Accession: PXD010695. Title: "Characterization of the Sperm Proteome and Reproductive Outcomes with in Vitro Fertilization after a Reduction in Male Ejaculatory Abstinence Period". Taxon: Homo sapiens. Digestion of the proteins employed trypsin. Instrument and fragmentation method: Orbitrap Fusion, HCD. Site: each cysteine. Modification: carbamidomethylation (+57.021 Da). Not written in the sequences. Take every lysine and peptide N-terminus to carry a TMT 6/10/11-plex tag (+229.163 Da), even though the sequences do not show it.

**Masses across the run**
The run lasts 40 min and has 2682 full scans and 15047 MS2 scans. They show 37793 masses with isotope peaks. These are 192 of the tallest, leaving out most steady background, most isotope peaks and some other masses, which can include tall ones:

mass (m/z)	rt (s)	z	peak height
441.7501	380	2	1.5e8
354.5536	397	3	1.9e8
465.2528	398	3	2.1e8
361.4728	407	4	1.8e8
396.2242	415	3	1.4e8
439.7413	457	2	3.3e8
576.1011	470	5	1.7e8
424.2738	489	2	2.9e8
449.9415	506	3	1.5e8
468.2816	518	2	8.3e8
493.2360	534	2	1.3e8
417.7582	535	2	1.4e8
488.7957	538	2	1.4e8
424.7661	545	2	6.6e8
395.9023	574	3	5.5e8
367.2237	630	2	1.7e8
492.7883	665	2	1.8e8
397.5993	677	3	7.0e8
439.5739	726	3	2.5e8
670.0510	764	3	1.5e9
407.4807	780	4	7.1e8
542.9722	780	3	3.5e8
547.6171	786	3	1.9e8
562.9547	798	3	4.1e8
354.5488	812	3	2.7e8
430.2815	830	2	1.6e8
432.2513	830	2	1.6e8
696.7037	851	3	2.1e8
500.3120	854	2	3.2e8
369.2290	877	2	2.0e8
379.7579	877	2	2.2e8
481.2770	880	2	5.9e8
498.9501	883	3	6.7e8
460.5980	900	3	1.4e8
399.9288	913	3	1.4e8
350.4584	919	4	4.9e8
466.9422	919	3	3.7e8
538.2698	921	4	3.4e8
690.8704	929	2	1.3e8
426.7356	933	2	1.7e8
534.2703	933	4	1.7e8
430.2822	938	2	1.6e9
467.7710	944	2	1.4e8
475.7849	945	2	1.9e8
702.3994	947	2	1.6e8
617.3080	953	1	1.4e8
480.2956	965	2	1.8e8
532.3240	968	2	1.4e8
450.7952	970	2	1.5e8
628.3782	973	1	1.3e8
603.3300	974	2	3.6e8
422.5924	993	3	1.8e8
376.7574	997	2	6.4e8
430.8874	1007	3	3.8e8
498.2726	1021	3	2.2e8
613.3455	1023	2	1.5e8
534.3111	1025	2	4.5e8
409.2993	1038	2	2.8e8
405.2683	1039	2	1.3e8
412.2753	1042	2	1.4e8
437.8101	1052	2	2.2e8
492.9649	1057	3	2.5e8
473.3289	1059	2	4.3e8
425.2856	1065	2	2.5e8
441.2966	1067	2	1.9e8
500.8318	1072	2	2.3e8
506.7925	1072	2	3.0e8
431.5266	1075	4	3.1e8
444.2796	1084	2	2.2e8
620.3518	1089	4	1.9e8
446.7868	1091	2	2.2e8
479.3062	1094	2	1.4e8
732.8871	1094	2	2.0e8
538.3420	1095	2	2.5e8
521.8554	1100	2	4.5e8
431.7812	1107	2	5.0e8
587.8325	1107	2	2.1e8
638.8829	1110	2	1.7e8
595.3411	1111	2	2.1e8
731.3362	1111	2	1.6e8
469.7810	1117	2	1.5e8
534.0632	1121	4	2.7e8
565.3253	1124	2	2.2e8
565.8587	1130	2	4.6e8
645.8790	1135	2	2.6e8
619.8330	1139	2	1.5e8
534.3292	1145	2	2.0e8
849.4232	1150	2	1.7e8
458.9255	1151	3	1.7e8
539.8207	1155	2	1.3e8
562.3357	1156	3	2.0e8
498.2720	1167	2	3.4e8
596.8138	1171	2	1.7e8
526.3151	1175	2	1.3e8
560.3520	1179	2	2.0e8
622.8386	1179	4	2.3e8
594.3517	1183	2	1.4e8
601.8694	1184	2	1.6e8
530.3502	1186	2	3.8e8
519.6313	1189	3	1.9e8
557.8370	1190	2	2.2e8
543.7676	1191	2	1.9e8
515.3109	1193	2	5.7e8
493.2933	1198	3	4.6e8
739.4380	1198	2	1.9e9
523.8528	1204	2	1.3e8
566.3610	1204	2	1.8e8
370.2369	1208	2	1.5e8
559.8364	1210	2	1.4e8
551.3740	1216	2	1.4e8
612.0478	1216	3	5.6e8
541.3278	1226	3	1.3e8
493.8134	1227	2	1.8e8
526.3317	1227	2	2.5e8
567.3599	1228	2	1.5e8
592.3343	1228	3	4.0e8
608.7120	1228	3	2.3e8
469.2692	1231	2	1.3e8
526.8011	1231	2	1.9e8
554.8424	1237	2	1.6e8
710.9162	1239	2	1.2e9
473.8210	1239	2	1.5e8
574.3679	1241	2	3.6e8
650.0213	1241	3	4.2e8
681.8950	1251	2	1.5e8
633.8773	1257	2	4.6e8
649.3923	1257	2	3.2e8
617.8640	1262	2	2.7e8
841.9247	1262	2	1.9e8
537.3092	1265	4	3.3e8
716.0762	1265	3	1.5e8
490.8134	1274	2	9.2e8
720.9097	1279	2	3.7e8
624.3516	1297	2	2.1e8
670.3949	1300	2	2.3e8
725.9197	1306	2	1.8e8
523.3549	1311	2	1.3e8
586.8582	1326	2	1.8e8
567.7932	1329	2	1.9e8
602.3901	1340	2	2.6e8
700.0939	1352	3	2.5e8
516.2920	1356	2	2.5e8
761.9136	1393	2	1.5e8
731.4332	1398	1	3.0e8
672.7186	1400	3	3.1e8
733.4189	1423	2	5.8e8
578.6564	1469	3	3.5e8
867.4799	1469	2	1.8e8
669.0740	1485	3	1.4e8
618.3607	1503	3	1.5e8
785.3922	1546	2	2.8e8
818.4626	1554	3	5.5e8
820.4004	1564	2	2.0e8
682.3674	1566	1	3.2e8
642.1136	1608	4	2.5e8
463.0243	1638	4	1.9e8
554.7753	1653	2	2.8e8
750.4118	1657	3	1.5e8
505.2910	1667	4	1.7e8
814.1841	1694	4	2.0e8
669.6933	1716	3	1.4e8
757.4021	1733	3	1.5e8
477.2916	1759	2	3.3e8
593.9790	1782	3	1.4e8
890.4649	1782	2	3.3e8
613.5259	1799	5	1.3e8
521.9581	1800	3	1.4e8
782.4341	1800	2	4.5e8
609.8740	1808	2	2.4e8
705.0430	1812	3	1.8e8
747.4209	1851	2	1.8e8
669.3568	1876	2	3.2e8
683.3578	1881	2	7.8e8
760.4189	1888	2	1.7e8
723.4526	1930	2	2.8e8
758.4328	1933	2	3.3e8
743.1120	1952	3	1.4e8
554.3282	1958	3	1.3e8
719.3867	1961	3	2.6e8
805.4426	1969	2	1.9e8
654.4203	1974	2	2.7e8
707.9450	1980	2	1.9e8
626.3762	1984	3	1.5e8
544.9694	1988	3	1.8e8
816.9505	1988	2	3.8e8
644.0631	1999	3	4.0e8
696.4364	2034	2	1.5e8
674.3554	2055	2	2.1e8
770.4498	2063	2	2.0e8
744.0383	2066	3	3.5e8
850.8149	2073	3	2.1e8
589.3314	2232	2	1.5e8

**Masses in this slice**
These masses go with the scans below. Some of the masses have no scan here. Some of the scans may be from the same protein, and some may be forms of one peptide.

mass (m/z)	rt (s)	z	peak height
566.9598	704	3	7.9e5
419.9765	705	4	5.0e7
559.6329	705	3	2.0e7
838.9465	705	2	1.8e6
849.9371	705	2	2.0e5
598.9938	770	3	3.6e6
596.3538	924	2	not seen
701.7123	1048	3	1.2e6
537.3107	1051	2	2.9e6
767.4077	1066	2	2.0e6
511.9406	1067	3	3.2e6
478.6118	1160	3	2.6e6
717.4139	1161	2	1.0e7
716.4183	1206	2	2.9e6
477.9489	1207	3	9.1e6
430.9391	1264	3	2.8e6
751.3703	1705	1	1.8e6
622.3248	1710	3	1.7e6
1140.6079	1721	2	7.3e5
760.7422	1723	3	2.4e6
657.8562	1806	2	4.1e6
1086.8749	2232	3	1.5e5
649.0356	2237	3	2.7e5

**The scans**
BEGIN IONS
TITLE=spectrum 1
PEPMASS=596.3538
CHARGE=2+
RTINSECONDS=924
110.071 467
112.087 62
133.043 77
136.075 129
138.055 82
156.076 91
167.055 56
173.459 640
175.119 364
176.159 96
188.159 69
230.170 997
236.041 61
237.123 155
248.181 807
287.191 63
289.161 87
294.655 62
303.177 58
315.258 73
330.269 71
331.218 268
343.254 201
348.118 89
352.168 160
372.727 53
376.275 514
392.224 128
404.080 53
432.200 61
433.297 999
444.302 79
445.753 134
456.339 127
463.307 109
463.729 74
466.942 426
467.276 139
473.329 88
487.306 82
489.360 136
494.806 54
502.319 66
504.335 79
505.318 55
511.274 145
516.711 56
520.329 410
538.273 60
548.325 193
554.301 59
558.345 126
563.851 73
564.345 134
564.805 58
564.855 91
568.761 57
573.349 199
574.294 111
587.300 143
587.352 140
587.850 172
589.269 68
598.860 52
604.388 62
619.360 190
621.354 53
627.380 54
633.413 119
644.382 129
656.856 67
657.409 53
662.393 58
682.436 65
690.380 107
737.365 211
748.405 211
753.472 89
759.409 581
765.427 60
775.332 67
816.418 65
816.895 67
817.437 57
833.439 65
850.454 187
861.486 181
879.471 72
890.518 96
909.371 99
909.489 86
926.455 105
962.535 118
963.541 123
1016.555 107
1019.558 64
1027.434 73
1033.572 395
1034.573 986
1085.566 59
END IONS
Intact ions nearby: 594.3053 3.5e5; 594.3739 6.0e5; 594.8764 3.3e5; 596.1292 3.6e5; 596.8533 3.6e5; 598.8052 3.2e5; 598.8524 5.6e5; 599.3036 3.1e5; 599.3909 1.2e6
Rank 1: TIEAN(deam)GK
Confidence: 0.99
From: Dihydropyrimidinase-related protein 3 (DPYSL3, Q14195)
Annotation:
y1: 376.28
y2: 433.30
y3: 548.33
y4: 619.36
y5: 748.41
y6: 861.49
b1: 331.22
b2: 444.30
b3: 573.35
b4: 644.38
b5: 759.41
parent-18^2: 587.35
whole tag: 230.17
parent-18^2 M+1: 587.85

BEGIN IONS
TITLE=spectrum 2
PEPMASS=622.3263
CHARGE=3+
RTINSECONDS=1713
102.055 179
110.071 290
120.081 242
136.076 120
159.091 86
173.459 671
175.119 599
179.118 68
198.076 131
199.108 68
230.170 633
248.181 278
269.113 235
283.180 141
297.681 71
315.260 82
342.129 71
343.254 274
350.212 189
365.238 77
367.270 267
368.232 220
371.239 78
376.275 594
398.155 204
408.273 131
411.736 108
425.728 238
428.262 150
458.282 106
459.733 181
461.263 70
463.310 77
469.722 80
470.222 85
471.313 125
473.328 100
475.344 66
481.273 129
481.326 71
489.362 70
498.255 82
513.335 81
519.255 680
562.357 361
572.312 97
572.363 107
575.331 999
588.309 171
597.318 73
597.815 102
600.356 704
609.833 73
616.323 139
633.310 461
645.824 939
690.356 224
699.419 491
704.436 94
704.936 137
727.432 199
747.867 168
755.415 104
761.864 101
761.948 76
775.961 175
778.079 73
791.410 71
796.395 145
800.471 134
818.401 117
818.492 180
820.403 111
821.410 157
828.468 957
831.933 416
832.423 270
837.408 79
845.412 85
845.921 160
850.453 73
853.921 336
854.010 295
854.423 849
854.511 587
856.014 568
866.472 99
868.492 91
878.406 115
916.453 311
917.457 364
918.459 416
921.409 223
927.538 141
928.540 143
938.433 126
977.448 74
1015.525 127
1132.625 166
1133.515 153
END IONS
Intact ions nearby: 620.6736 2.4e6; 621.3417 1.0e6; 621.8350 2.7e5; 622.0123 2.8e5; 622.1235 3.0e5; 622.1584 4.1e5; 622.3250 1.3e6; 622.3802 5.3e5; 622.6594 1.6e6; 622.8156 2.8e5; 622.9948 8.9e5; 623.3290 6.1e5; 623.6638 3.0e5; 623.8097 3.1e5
Rank 1: none found

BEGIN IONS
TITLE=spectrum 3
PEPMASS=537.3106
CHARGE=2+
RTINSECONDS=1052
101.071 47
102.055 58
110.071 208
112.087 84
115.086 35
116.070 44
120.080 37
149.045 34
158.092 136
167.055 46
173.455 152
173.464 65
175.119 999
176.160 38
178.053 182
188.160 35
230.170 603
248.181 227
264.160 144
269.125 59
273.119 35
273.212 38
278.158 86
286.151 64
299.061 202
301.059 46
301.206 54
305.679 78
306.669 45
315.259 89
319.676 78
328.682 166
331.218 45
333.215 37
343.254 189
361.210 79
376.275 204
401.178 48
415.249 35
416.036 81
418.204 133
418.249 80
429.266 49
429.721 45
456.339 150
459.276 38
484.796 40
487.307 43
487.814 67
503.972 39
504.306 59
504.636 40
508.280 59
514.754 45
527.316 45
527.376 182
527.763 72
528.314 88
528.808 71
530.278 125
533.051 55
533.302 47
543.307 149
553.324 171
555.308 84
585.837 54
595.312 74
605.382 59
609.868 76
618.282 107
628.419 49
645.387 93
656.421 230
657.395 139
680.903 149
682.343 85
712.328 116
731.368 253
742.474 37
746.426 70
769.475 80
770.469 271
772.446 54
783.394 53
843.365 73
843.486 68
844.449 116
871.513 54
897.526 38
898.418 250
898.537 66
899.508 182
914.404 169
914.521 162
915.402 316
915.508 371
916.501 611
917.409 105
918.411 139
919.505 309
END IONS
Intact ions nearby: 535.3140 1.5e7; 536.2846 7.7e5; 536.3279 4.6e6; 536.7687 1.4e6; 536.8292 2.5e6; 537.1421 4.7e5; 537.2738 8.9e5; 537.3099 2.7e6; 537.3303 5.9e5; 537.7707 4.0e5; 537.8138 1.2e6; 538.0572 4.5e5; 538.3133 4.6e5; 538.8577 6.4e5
Rank 1: LLAENER
Confidence: 0.50
Also possible: IIAENER (0.50)
Mass alone cannot separate the I and L versions.
From: Codanin-1 (CDAN1, Q8IWY9) (or a close relative)
Annotation (top candidate):
y1: 175.12
y3: 418.20
y5: 618.28
y6: 731.37
b1: 343.25
b2: 456.34
b3: 527.38
b4: 656.42
b6: 899.51
y1-17: 158.09
y2-18: 286.15
y3-17: 401.18
a1: 315.26
a6: 871.51
immonium E: 102.06
immonium R-17: 112.09
whole tag: 230.17

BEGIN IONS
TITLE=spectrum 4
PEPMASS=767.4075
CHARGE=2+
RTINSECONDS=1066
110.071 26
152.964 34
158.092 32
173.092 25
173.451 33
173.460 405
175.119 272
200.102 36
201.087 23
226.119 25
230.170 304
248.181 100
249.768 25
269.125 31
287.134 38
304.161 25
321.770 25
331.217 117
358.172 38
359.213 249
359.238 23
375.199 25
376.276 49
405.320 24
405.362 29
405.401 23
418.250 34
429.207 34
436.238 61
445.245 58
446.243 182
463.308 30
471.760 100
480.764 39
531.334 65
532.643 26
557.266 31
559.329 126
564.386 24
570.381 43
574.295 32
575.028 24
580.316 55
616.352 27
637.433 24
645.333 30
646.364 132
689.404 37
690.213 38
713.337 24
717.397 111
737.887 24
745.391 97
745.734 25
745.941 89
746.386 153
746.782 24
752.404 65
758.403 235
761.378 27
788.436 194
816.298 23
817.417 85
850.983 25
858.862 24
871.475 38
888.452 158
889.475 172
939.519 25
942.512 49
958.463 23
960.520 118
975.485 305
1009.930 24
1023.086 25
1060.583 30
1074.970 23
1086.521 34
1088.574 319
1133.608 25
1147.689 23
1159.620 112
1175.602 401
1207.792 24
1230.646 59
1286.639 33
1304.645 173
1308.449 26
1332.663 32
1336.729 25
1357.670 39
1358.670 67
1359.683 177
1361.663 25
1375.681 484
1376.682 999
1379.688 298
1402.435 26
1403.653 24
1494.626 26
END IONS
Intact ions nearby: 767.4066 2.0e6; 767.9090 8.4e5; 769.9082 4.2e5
Rank 1: ESLSAATAQAAER
Confidence: 0.99
From: Intermembrane lipid transfer protein VPS13C (VPS13C, Q709C8)
Annotation:
y1: 175.12
y2: 304.16
y3: 375.20
y5: 574.30
y6: 645.33
y7: 746.39
y8: 817.42
y9: 888.45
y10: 975.49
y12: 1175.60
b1: 359.21
b2: 446.24
b3: 559.33
b4: 646.36
b5: 717.40
b6: 788.44
b7: 889.48
b8: 960.52
b9: 1088.57
b10: 1159.62
b11: 1230.65
b12: 1359.68
y1-17: 158.09
y2-17: 287.13
y3-17: 358.17
y4-17: 429.21
y5-17: 557.27
y10-17: 958.46
b7-18: 871.48
b8-18: 942.51
a1: 331.22
a2: 418.25
a3: 531.33
a5: 689.40
a9: 1060.58
parent-18^2: 758.40
AT internal: 173.09
AQ internal: 200.10
AE internal: 201.09
whole tag: 230.17

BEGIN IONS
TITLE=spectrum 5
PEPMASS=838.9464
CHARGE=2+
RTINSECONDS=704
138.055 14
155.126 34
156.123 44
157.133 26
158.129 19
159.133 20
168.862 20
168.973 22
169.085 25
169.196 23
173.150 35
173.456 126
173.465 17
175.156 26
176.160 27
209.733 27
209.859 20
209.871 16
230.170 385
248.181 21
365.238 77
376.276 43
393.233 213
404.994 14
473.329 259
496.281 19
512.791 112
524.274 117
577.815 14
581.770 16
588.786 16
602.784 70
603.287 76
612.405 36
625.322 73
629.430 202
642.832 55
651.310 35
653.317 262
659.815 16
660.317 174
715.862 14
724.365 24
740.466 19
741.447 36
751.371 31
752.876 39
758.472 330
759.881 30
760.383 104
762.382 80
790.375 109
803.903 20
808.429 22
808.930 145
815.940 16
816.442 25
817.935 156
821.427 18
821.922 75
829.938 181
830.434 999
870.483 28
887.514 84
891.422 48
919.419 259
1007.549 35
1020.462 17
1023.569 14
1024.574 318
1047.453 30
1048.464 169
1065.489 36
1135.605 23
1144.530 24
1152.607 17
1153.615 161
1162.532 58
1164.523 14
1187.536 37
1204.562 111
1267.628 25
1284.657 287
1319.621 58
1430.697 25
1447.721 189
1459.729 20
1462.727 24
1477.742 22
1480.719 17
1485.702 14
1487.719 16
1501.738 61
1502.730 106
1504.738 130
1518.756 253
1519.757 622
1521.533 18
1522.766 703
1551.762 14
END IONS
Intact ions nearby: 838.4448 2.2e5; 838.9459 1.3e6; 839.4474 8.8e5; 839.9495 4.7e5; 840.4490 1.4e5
Rank 1: YMEHEERPK
Confidence: 0.99
From: Heat shock 70 kDa protein 4L (HSPA4L, O95757)
Annotation:
y1: 376.28
y2: 473.33
y3: 629.43
y4: 758.47
y5: 887.51
y6: 1024.57
y6^2: 512.79
y7: 1153.62
y8: 1284.66
y8^2: 642.83
b1: 393.23
b2: 524.27
b3: 653.32
b4: 790.38
b5: 919.42
b6: 1048.46
b7: 1204.56
b7^2: 602.78
b8^2: 651.31
y3-17: 612.41
y4-18: 740.47
y4-17: 741.45
y5-17: 870.48
y6-17: 1007.55
y7-18: 1135.61
y8-17: 1267.63
b7-17: 1187.54
a1: 365.24
a2: 496.28
a3: 625.32
a4: 762.38
a5: 891.42
a6: 1020.46
parent-18^2: 829.94
parent-17^2: 830.43
whole tag: 230.17
b7^2 M+1: 603.29

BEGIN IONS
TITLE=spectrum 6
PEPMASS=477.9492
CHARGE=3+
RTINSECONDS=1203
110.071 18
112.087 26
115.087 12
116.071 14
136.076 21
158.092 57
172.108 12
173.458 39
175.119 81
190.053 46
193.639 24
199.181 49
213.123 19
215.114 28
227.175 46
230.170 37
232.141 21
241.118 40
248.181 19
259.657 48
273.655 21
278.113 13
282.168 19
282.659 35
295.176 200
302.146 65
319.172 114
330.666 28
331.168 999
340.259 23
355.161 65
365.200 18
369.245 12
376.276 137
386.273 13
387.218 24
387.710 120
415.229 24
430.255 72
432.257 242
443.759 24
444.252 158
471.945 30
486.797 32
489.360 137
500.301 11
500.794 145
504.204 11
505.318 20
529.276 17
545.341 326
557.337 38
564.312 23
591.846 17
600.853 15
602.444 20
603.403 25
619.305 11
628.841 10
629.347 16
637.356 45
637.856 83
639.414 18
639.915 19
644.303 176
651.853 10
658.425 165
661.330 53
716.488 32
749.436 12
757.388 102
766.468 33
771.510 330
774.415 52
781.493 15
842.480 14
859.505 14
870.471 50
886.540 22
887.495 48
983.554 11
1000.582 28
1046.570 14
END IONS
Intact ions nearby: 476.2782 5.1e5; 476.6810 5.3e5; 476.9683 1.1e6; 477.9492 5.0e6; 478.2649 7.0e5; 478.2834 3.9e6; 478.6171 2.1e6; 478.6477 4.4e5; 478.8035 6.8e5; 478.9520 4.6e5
Rank 1: RCDIIIISGR
Confidence: 0.99
From: Vigilin (HDLBP, Q00341)
Annotation:
y1: 175.12
y2: 232.14
y3: 319.17
y4: 432.26
y5: 545.34
y6: 658.43
y7: 771.51
y8: 886.54
y9: 1046.57
b1: 386.27
b1^2: 193.64
b2^2: 273.66
b3: 661.33
b3^2: 331.17
b4: 774.42
b4^2: 387.71
b5: 887.50
b5^2: 444.25
b6: 1000.58
b6^2: 500.79
b7^2: 557.34
b8^2: 600.85
y1-17: 158.09
y2-17: 215.11
y3-17: 302.15
y4-17: 415.23
b2-17: 529.28
b3-17: 644.30
b4-17: 757.39
b5-17: 870.47
b6-17: 983.55
b8-18^2: 591.85
a5: 859.51
parent-18^3: 471.95
II-28 internal: 199.18
II internal: 227.18
III internal: 340.26
immonium R-17: 112.09
whole tag: 230.17

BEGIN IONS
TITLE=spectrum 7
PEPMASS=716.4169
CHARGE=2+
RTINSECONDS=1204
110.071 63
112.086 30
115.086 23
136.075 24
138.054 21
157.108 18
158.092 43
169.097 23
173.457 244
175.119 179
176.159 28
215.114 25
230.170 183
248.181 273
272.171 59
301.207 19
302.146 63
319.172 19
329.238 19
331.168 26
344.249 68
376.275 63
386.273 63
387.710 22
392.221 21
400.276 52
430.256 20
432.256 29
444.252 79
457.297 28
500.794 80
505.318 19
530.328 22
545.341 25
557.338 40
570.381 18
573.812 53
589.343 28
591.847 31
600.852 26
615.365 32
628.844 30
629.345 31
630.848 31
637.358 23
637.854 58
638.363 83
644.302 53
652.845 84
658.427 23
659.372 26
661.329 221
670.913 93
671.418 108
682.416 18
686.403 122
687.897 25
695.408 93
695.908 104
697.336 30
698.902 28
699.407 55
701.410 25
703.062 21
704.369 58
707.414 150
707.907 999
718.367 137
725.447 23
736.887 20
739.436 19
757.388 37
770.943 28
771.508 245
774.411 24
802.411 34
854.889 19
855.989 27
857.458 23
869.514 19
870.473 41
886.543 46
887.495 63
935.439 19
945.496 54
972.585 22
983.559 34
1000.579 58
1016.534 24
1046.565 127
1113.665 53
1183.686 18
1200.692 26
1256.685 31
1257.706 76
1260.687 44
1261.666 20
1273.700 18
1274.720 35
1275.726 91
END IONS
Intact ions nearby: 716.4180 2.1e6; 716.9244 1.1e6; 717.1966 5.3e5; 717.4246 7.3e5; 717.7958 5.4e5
The same neutral mass as scan 6, in a different charge state and at about the same time. The peaks in common include that scan's y1, y3, y4, y5, y6, y7, y8 and y9.
Rank 1: RCDIIIISGR
Confidence: 0.99
From: Vigilin (HDLBP, Q00341)
Annotation:
y1: 175.12
y3: 319.17
y4: 432.26
y5: 545.34
y6: 658.43
y7: 771.51
y8: 886.54
y9: 1046.57
b1: 386.27
b3: 661.33
b4: 774.41
b5: 887.50
b5^2: 444.25
b6: 1000.58
b6^2: 500.79
b7: 1113.67
b7^2: 557.34
b8: 1200.69
b8^2: 600.85
y1-18: 157.11
y1-17: 158.09
y2-17: 215.11
y3-17: 302.15
y8-17: 869.51
b3-17: 644.30
b4-17: 757.39
b5-17: 870.47
b6-17: 983.56
b8-18^2: 591.85
a6: 972.59
parent-18^2: 707.41
parent-17^2: 707.91
immonium R-17: 112.09
whole tag: 230.17

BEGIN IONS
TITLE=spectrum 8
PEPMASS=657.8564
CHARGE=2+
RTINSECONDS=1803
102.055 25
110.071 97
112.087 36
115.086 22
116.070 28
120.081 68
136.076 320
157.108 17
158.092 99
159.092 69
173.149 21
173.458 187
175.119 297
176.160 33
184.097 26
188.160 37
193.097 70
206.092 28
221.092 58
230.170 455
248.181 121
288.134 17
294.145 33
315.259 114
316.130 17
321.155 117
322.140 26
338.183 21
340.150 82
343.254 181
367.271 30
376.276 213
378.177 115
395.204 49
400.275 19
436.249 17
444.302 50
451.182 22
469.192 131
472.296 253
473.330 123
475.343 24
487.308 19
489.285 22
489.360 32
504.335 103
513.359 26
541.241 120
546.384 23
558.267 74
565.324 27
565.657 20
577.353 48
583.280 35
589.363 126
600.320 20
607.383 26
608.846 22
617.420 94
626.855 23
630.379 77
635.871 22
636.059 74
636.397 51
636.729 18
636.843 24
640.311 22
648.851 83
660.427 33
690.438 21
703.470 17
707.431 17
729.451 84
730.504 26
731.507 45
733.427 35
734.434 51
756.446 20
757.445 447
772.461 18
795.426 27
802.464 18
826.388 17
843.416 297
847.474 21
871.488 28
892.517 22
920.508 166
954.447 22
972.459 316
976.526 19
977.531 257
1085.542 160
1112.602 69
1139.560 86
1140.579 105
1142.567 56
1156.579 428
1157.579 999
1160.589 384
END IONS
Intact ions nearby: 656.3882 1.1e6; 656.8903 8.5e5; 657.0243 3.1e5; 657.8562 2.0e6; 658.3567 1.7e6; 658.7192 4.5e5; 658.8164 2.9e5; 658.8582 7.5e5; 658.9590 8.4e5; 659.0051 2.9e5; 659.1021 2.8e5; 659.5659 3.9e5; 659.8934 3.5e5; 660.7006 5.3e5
Rank 1: LEWVYGYR
Confidence: 0.99
From: Echinoderm microtubule-associated protein-like 2 (EML2, O95834) (or a close relative)
Annotation:
y1: 175.12
y2: 338.18
y3: 395.20
y4: 558.27
y6: 843.42
y7: 972.46
b1: 343.25
b2: 472.30
b4: 757.45
b5: 920.51
b6: 977.53
y1-18: 157.11
y1-17: 158.09
y2-17: 321.16
y3-17: 378.18
y4-17: 541.24
y5-17: 640.31
y6-17: 826.39
y7-18: 954.45
a1: 315.26
a2: 444.30
a3: 630.38
a4: 729.45
a5: 892.52
parent-18^2: 648.85
immonium E: 102.06
immonium R-17: 112.09
immonium Y: 136.08
immonium W: 159.09
whole tag: 230.17

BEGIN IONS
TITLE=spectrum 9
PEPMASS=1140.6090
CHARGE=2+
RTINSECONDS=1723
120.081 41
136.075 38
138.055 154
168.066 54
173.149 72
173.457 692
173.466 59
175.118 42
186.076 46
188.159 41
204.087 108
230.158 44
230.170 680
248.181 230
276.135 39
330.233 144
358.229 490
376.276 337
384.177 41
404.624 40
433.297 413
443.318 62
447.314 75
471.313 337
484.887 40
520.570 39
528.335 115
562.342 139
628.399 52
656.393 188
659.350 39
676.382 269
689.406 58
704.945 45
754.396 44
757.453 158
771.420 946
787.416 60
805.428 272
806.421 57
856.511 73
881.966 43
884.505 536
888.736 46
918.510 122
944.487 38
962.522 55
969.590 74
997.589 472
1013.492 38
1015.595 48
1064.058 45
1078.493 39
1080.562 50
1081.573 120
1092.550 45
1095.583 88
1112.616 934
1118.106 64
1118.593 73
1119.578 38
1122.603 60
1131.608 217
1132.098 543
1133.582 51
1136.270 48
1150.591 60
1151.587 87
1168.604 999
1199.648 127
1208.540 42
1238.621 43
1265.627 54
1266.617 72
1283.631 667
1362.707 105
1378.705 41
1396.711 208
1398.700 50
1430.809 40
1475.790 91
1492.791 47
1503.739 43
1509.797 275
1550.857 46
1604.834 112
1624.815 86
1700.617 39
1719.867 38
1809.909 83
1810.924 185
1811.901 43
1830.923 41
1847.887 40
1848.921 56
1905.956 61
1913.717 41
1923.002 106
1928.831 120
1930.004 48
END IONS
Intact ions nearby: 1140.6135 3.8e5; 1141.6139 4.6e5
Rank 1: QLGQDLLN(deam)SYIENEGK
Confidence: 0.99
From: Heat shock 70 kDa protein 4L (HSPA4L, O95757)
Annotation:
y1: 376.28
y2: 433.30
y3: 562.34
y4: 676.38
y5: 805.43
y6: 918.51
y7: 1081.57
y8: 1168.60
y9: 1283.63
y10: 1396.71
y11: 1509.80
y12: 1624.82
y14: 1809.91
y15: 1923.00
b1: 358.23
b2: 471.31
b3: 528.34
b4: 656.39
b5: 771.42
b6: 884.51
b7: 997.59
b8: 1112.62
b9: 1199.65
b10: 1362.71
b11: 1475.79
b12: 1604.83
y4-17: 659.35
y5-18: 787.42
y8-18: 1150.59
y8-17: 1151.59
y9-18: 1265.63
y10-18: 1378.71
y15-17: 1905.96
b5-17: 754.40
b8-17: 1095.58
a1: 330.23
a2: 443.32
a4: 628.40
a6: 856.51
a7: 969.59
parent-18^2: 1131.61
parent-17^2: 1132.10
immonium Y: 136.08
whole tag: 230.17

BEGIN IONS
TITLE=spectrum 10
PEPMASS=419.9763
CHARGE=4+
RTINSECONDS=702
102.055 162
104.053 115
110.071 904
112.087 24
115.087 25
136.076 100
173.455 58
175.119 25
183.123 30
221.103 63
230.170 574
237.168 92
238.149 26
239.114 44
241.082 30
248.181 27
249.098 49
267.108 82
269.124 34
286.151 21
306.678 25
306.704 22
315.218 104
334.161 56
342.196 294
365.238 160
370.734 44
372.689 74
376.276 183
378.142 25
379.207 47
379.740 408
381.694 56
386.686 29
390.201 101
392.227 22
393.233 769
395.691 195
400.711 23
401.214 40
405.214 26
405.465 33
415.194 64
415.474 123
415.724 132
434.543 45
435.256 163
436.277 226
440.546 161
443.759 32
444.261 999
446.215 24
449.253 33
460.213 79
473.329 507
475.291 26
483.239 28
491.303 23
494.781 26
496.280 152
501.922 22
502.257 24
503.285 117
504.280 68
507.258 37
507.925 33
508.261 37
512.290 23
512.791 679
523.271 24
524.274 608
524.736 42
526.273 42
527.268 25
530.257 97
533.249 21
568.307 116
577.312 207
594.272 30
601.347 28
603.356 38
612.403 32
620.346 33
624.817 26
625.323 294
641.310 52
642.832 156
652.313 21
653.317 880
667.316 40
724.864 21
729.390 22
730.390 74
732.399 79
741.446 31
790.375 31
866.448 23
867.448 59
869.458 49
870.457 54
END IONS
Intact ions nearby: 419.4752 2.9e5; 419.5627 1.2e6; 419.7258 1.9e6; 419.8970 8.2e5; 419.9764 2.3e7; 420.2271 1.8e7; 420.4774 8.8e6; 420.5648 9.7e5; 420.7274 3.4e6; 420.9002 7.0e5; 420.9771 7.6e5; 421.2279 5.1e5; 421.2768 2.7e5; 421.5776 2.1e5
The same neutral mass as scan 5, at another charge and at about the same time. Recurring here: scan 5's b1, b2, b3, b4, y1, y2, y6^2 and y8^2.
Rank 1: YMEHEERPK
Confidence: 0.99
From: Heat shock 70 kDa protein 4L (HSPA4L, O95757)
Annotation:
y1: 376.28
y2: 473.33
y2^2: 237.17
y3^2: 315.22
y4^2: 379.74
y5^2: 444.26
y6^2: 512.79
y6^3: 342.20
y7^2: 577.31
y8^2: 642.83
b1: 393.23
b2: 524.27
b3: 653.32
b4: 790.38
b4^2: 395.69
b5^2: 460.21
b6^2: 524.74
b8^3: 434.54
y3-17: 612.40
y3-17^2: 306.70
y4-17: 741.45
y4-18^2: 370.73
y5-18^2: 435.26
y6-17^2: 504.28
y7-18^2: 568.31
b4-18^2: 386.69
b7-17^2: 594.27
a1: 365.24
a2: 496.28
a3: 625.32
parent-18^4: 415.47
parent-17^4: 415.72
EH-28 internal: 239.11
EH-18 internal: 249.10
EH internal: 267.11
ER internal: 286.15
EER internal: 415.19
immonium E: 102.06
immonium M: 104.05
immonium H: 110.07
immonium R-17: 112.09
immonium Y: 136.08
whole tag: 230.17

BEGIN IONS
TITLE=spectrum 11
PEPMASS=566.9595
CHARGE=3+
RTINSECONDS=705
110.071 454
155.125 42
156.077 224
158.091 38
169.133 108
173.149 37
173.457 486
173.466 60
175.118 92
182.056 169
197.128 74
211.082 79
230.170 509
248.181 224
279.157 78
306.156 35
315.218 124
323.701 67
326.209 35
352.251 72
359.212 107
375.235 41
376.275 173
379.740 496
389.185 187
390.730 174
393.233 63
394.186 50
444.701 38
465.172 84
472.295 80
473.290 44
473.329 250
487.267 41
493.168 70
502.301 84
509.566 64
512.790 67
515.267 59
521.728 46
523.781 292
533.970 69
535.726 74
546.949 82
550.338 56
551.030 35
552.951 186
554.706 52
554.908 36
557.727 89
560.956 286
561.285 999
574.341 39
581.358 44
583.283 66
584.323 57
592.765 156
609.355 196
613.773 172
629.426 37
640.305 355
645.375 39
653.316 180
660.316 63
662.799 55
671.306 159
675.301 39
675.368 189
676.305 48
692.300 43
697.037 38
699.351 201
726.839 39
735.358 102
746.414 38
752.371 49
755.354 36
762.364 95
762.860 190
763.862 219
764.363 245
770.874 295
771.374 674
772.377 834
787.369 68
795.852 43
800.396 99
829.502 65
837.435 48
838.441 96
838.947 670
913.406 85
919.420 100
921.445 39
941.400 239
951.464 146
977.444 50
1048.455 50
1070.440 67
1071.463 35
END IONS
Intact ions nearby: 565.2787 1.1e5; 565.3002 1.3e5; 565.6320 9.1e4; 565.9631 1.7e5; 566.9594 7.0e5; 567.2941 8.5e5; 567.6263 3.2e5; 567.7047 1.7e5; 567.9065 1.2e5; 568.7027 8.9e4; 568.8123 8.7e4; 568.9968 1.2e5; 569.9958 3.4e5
Against scan 5, this peptide measures about 21.98 Da heavier. Recurring here: that scan's b1, y1, y2, y3 and y6^2. Shifted by that mass, divided by the ion's charge: that scan's b3 to 675.30, b5 to 941.40, b6 to 1070.44, b7^2 to 613.77.
Rank 1: YMEHEERPK and a sodium ion in place of a proton (+21.982 Da), position not fixed by the fragments
Confidence: 0.90
From: Heat shock 70 kDa protein 4L (HSPA4L, O95757)
Annotation:
y1: 376.28
y2: 473.33
y3: 629.43
y3^2: 315.22
y4^2: 379.74
y6^2: 512.79
b1: 393.23
b3: 675.30
b5: 941.40
b6: 1070.44
b6^2: 535.73
b7^2: 613.77
a5: 913.41
parent-18^3: 560.96
parent-17^3: 561.29
immonium H: 110.07
whole tag: 230.17

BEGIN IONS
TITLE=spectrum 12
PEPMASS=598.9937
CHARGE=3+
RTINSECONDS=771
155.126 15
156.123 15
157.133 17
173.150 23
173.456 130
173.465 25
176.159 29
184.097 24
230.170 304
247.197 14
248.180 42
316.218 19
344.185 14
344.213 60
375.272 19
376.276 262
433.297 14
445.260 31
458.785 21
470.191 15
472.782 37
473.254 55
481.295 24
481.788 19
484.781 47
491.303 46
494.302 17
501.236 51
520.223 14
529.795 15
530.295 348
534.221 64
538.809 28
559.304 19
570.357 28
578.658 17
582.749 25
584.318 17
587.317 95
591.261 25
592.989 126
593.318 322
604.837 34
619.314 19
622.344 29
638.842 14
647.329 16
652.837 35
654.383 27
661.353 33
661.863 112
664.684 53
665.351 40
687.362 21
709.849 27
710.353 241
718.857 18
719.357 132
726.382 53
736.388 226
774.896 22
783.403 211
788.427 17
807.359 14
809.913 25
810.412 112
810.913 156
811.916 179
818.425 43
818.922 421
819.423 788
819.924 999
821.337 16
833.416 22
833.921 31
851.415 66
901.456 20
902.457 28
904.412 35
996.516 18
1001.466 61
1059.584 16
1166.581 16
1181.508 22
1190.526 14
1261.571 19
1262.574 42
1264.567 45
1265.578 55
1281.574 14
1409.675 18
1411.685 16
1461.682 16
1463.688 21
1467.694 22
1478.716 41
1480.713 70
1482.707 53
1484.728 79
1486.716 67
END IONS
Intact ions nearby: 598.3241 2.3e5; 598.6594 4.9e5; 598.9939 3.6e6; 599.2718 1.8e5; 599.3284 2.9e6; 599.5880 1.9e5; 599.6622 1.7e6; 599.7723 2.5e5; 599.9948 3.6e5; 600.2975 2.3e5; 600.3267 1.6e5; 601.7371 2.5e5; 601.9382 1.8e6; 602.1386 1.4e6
Rank 1: NENKDNMDK
Confidence: 0.99
From: Heat shock 70 kDa protein 4L (HSPA4L, O95757)
Annotation:
y1: 376.28
y2: 491.30
y3: 622.34
y4: 736.39
y5: 851.42
y6^2: 604.84
y7^2: 661.86
y8^2: 726.38
b1: 344.21
b2: 473.25
b4^2: 472.78
b5: 1059.58
b5^2: 530.30
b6^2: 587.32
b7^2: 652.84
b8^2: 710.35
y4-17: 719.36
a1: 316.22
a2: 445.26
a3: 559.30
parent-18^3: 592.99
parent-17^3: 593.32
whole tag: 230.17

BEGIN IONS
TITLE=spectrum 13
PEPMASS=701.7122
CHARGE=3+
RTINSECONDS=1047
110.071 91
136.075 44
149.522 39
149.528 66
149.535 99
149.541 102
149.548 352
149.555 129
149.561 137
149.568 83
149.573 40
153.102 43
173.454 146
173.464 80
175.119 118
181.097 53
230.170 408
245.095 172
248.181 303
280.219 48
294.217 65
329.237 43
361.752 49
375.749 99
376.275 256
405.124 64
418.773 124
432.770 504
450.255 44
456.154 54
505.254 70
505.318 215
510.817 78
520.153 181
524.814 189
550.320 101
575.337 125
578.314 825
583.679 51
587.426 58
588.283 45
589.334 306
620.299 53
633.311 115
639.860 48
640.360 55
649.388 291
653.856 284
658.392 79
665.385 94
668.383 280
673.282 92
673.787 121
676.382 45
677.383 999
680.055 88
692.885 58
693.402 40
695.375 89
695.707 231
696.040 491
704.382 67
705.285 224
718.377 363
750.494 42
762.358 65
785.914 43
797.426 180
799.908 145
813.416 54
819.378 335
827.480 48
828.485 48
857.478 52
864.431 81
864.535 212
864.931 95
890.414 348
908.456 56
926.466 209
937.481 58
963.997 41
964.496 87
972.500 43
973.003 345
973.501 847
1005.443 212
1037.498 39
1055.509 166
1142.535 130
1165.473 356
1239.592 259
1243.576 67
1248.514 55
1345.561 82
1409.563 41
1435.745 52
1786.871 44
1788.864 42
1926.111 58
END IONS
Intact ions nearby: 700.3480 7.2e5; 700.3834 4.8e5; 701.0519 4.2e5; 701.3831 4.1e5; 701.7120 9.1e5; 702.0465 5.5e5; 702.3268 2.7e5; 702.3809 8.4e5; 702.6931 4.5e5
Rank 1: KYNPSEEEYEK
Confidence: 0.99
From: Phosphatidylinositol 4-phosphate 3-kinase C2 domain-containing subunit alpha (PIK3C2A, O00443)
Annotation:
y1: 376.28
y2: 505.32
y3: 668.38
y4: 797.43
y5: 926.47
y6: 1055.51
y7: 1142.54
y8: 1239.59
y8^2: 620.30
b1: 587.43
b1^2: 294.22
b2: 750.49
b2^2: 375.75
b3: 864.54
b3^2: 432.77
b5^2: 524.81
b6^2: 589.33
b7^2: 653.86
b8: 1435.75
b8^2: 718.38
b9^2: 799.91
b10^2: 864.43
y5-18: 908.46
y6-18: 1037.50
parent-18^3: 695.71
parent-17^3: 696.04
immonium Y: 136.08
whole tag: 230.17
b10^2 M+1: 864.93

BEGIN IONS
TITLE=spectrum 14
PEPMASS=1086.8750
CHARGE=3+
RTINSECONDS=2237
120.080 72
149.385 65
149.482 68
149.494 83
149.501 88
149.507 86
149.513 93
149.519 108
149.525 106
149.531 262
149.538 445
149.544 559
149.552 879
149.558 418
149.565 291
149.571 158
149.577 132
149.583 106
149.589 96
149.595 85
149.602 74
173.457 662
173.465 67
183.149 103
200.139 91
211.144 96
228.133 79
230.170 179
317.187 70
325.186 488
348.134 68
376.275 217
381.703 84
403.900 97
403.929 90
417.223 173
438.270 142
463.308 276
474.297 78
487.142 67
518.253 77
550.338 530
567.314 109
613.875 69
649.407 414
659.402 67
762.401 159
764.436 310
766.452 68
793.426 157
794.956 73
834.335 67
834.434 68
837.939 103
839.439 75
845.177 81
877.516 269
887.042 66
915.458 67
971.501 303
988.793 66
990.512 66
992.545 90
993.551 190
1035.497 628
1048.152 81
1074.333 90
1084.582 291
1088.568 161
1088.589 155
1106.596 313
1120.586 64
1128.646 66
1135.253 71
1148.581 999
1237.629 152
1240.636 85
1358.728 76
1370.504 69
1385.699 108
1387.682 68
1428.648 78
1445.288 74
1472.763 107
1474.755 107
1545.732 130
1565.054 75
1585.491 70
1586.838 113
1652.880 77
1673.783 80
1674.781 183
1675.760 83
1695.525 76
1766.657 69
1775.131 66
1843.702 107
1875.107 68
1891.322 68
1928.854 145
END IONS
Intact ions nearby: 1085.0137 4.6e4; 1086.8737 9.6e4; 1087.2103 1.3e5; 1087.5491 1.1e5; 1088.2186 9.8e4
Rank 1: LM(ox)SANASDLPLNIECFMNDLDVSSK
Confidence: 0.99
From: Heat shock 70 kDa protein 4L (HSPA4L, O95757)
Annotation:
y1: 376.28
y2: 463.31
y3: 550.34
y4: 649.41
y5: 764.44
y6: 877.52
y7: 992.55
y8: 1106.60
y9: 1237.63
y12: 1673.78
b5: 762.40
b8: 1035.50
b9: 1148.58
b11: 1358.73
b12: 1472.76
b8-64: 971.50
b9-64: 1084.58
a9: 1120.59
PLN internal: 325.19
LPLN internal: 438.27
PLNIE internal: 567.31
immonium F: 120.08
whole tag: 230.17

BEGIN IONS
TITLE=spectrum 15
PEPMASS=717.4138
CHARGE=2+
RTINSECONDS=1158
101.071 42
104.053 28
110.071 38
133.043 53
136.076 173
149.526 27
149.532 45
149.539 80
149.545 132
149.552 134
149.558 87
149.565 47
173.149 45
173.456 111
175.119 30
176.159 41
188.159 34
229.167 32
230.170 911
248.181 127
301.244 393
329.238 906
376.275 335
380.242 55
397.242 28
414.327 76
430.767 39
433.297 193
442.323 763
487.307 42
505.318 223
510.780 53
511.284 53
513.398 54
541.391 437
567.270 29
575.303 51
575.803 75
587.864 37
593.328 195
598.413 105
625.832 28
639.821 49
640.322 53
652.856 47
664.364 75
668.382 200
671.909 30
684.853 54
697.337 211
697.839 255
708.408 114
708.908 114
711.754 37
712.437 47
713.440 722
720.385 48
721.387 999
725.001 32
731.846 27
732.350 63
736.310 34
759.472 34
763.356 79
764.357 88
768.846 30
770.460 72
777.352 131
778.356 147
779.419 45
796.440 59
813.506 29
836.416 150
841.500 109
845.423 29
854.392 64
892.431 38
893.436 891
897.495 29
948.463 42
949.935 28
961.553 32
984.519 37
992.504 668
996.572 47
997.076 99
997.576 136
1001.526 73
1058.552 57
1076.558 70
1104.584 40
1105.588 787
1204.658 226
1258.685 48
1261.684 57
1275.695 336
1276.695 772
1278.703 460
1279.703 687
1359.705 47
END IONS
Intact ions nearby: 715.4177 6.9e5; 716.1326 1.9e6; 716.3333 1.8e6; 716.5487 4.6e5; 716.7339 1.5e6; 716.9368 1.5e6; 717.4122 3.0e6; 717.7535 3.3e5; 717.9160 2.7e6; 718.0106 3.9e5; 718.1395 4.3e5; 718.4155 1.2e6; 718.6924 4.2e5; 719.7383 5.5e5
Rank 1: VIVGDGACGK
Confidence: 0.99
From: Transforming protein RhoA (RHOA, P61586) (or a close relative)
Annotation:
y1: 376.28
y2: 433.30
y3: 593.33
y4: 664.36
y5: 721.39
y6: 836.42
y7: 893.44
y8: 992.50
y9: 1105.59
b1: 329.24
b2: 442.32
b3: 541.39
b4: 598.41
b5: 713.44
b6: 770.46
b7: 841.50
b8: 1001.53
b9: 1058.55
a1: 301.24
a2: 414.33
a3: 513.40
a7: 813.51
parent-18^2: 708.41
immonium C(cam): 133.04
whole tag: 230.17
parent-18^2 M+1: 708.91

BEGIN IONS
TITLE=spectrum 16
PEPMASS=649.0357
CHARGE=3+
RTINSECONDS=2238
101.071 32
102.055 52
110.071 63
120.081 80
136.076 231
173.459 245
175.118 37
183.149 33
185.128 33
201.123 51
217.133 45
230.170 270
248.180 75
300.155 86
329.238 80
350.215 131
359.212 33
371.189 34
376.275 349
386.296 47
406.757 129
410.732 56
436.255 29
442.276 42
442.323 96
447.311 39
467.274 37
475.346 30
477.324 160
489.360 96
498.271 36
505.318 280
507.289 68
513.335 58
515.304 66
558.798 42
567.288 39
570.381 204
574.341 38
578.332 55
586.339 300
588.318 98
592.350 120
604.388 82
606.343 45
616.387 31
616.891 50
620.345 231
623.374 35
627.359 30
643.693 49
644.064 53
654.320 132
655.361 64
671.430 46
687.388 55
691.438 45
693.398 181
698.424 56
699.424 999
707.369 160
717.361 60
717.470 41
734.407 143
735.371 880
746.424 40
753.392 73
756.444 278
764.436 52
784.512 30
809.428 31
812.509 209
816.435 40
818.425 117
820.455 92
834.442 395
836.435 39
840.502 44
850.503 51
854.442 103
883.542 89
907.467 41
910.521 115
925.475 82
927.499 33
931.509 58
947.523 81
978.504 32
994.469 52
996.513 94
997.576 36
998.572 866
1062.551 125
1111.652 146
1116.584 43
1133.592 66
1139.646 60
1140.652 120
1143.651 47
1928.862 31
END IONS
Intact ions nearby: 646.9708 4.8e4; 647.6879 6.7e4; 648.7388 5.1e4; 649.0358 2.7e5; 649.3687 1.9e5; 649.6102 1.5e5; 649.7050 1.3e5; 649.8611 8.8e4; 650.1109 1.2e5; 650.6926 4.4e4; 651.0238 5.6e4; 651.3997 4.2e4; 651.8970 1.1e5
Rank 1: VLQELADLVDDKE
Confidence: 0.99
From: Protein LRATD1 (LRATD1, Q96KN4)
Annotation:
y2: 505.32
y3: 620.35
y4: 735.37
y5: 834.44
y6: 947.52
y7: 1062.55
y8: 1133.59
b1: 329.24
b2: 442.32
b3: 570.38
b4: 699.42
b5: 812.51
b6: 883.54
b7: 998.57
b8: 1111.65
y4-18: 717.36
y5-18: 816.44
a4: 671.43
a5: 784.51
LA internal: 185.13
LAD internal: 300.16
DDK internal: 588.32
VDDK internal: 687.39
immonium Q: 101.07
immonium E: 102.06
whole tag: 230.17

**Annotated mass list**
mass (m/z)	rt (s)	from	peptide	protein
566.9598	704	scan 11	YMEHEERPK with a sodium ion in place of a proton (+21.982 Da) (unlocalised)	HSPA4L
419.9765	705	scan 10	YMEHEERPK	HSPA4L
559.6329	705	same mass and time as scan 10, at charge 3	YMEHEERPK	HSPA4L
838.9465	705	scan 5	YMEHEERPK	HSPA4L
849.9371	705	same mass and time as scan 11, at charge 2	YMEHEERPK with a sodium ion in place of a proton (+21.982 Da); the site is not settled	HSPA4L
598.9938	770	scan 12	NENKDNMDK	HSPA4L
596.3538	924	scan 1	TIEAN(deam)GK	DPYSL3
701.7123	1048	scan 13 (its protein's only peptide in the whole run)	KYNPSEEEYEK	PIK3C2A (rests on one peptide)
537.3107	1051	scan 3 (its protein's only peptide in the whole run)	LLAENER (I or L uncertain)	CDAN1 (or a close relative) (rests on one peptide)
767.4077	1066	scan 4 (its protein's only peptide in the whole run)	ESLSAATAQAAER	VPS13C (rests on one peptide)
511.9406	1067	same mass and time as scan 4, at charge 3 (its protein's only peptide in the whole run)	ESLSAATAQAAER	VPS13C (rests on one peptide)
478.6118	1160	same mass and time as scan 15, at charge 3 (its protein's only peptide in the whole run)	VIVGDGACGK	RHOA (or a close relative) (rests on one peptide)
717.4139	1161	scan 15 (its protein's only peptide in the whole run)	VIVGDGACGK	RHOA (or a close relative) (rests on one peptide)
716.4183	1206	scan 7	RCDIIIISGR	HDLBP
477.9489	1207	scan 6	RCDIIIISGR	HDLBP
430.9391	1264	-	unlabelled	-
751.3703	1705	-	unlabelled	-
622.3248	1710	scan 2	unlabelled	-
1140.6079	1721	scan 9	QLGQDLLN(deam)SYIENEGK	HSPA4L
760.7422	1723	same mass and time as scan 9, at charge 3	QLGQDLLN(deam)SYIENEGK	HSPA4L
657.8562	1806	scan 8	LEWVYGYR	EML2 (or a close relative)
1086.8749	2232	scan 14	LM(ox)SANASDLPLNIECFMNDLDVSSK	HSPA4L
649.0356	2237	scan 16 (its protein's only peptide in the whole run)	VLQELADLVDDKE	LRATD1 (rests on one peptide)

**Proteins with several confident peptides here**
- Scans 5, 9, 10, 11, 12 and 14: 4 peptides of Heat shock 70 kDa protein 4L (HSPA4L, O95757). These scans cover residues 276-300, 520-528, 591-606 and 692-700 of its 839 residues.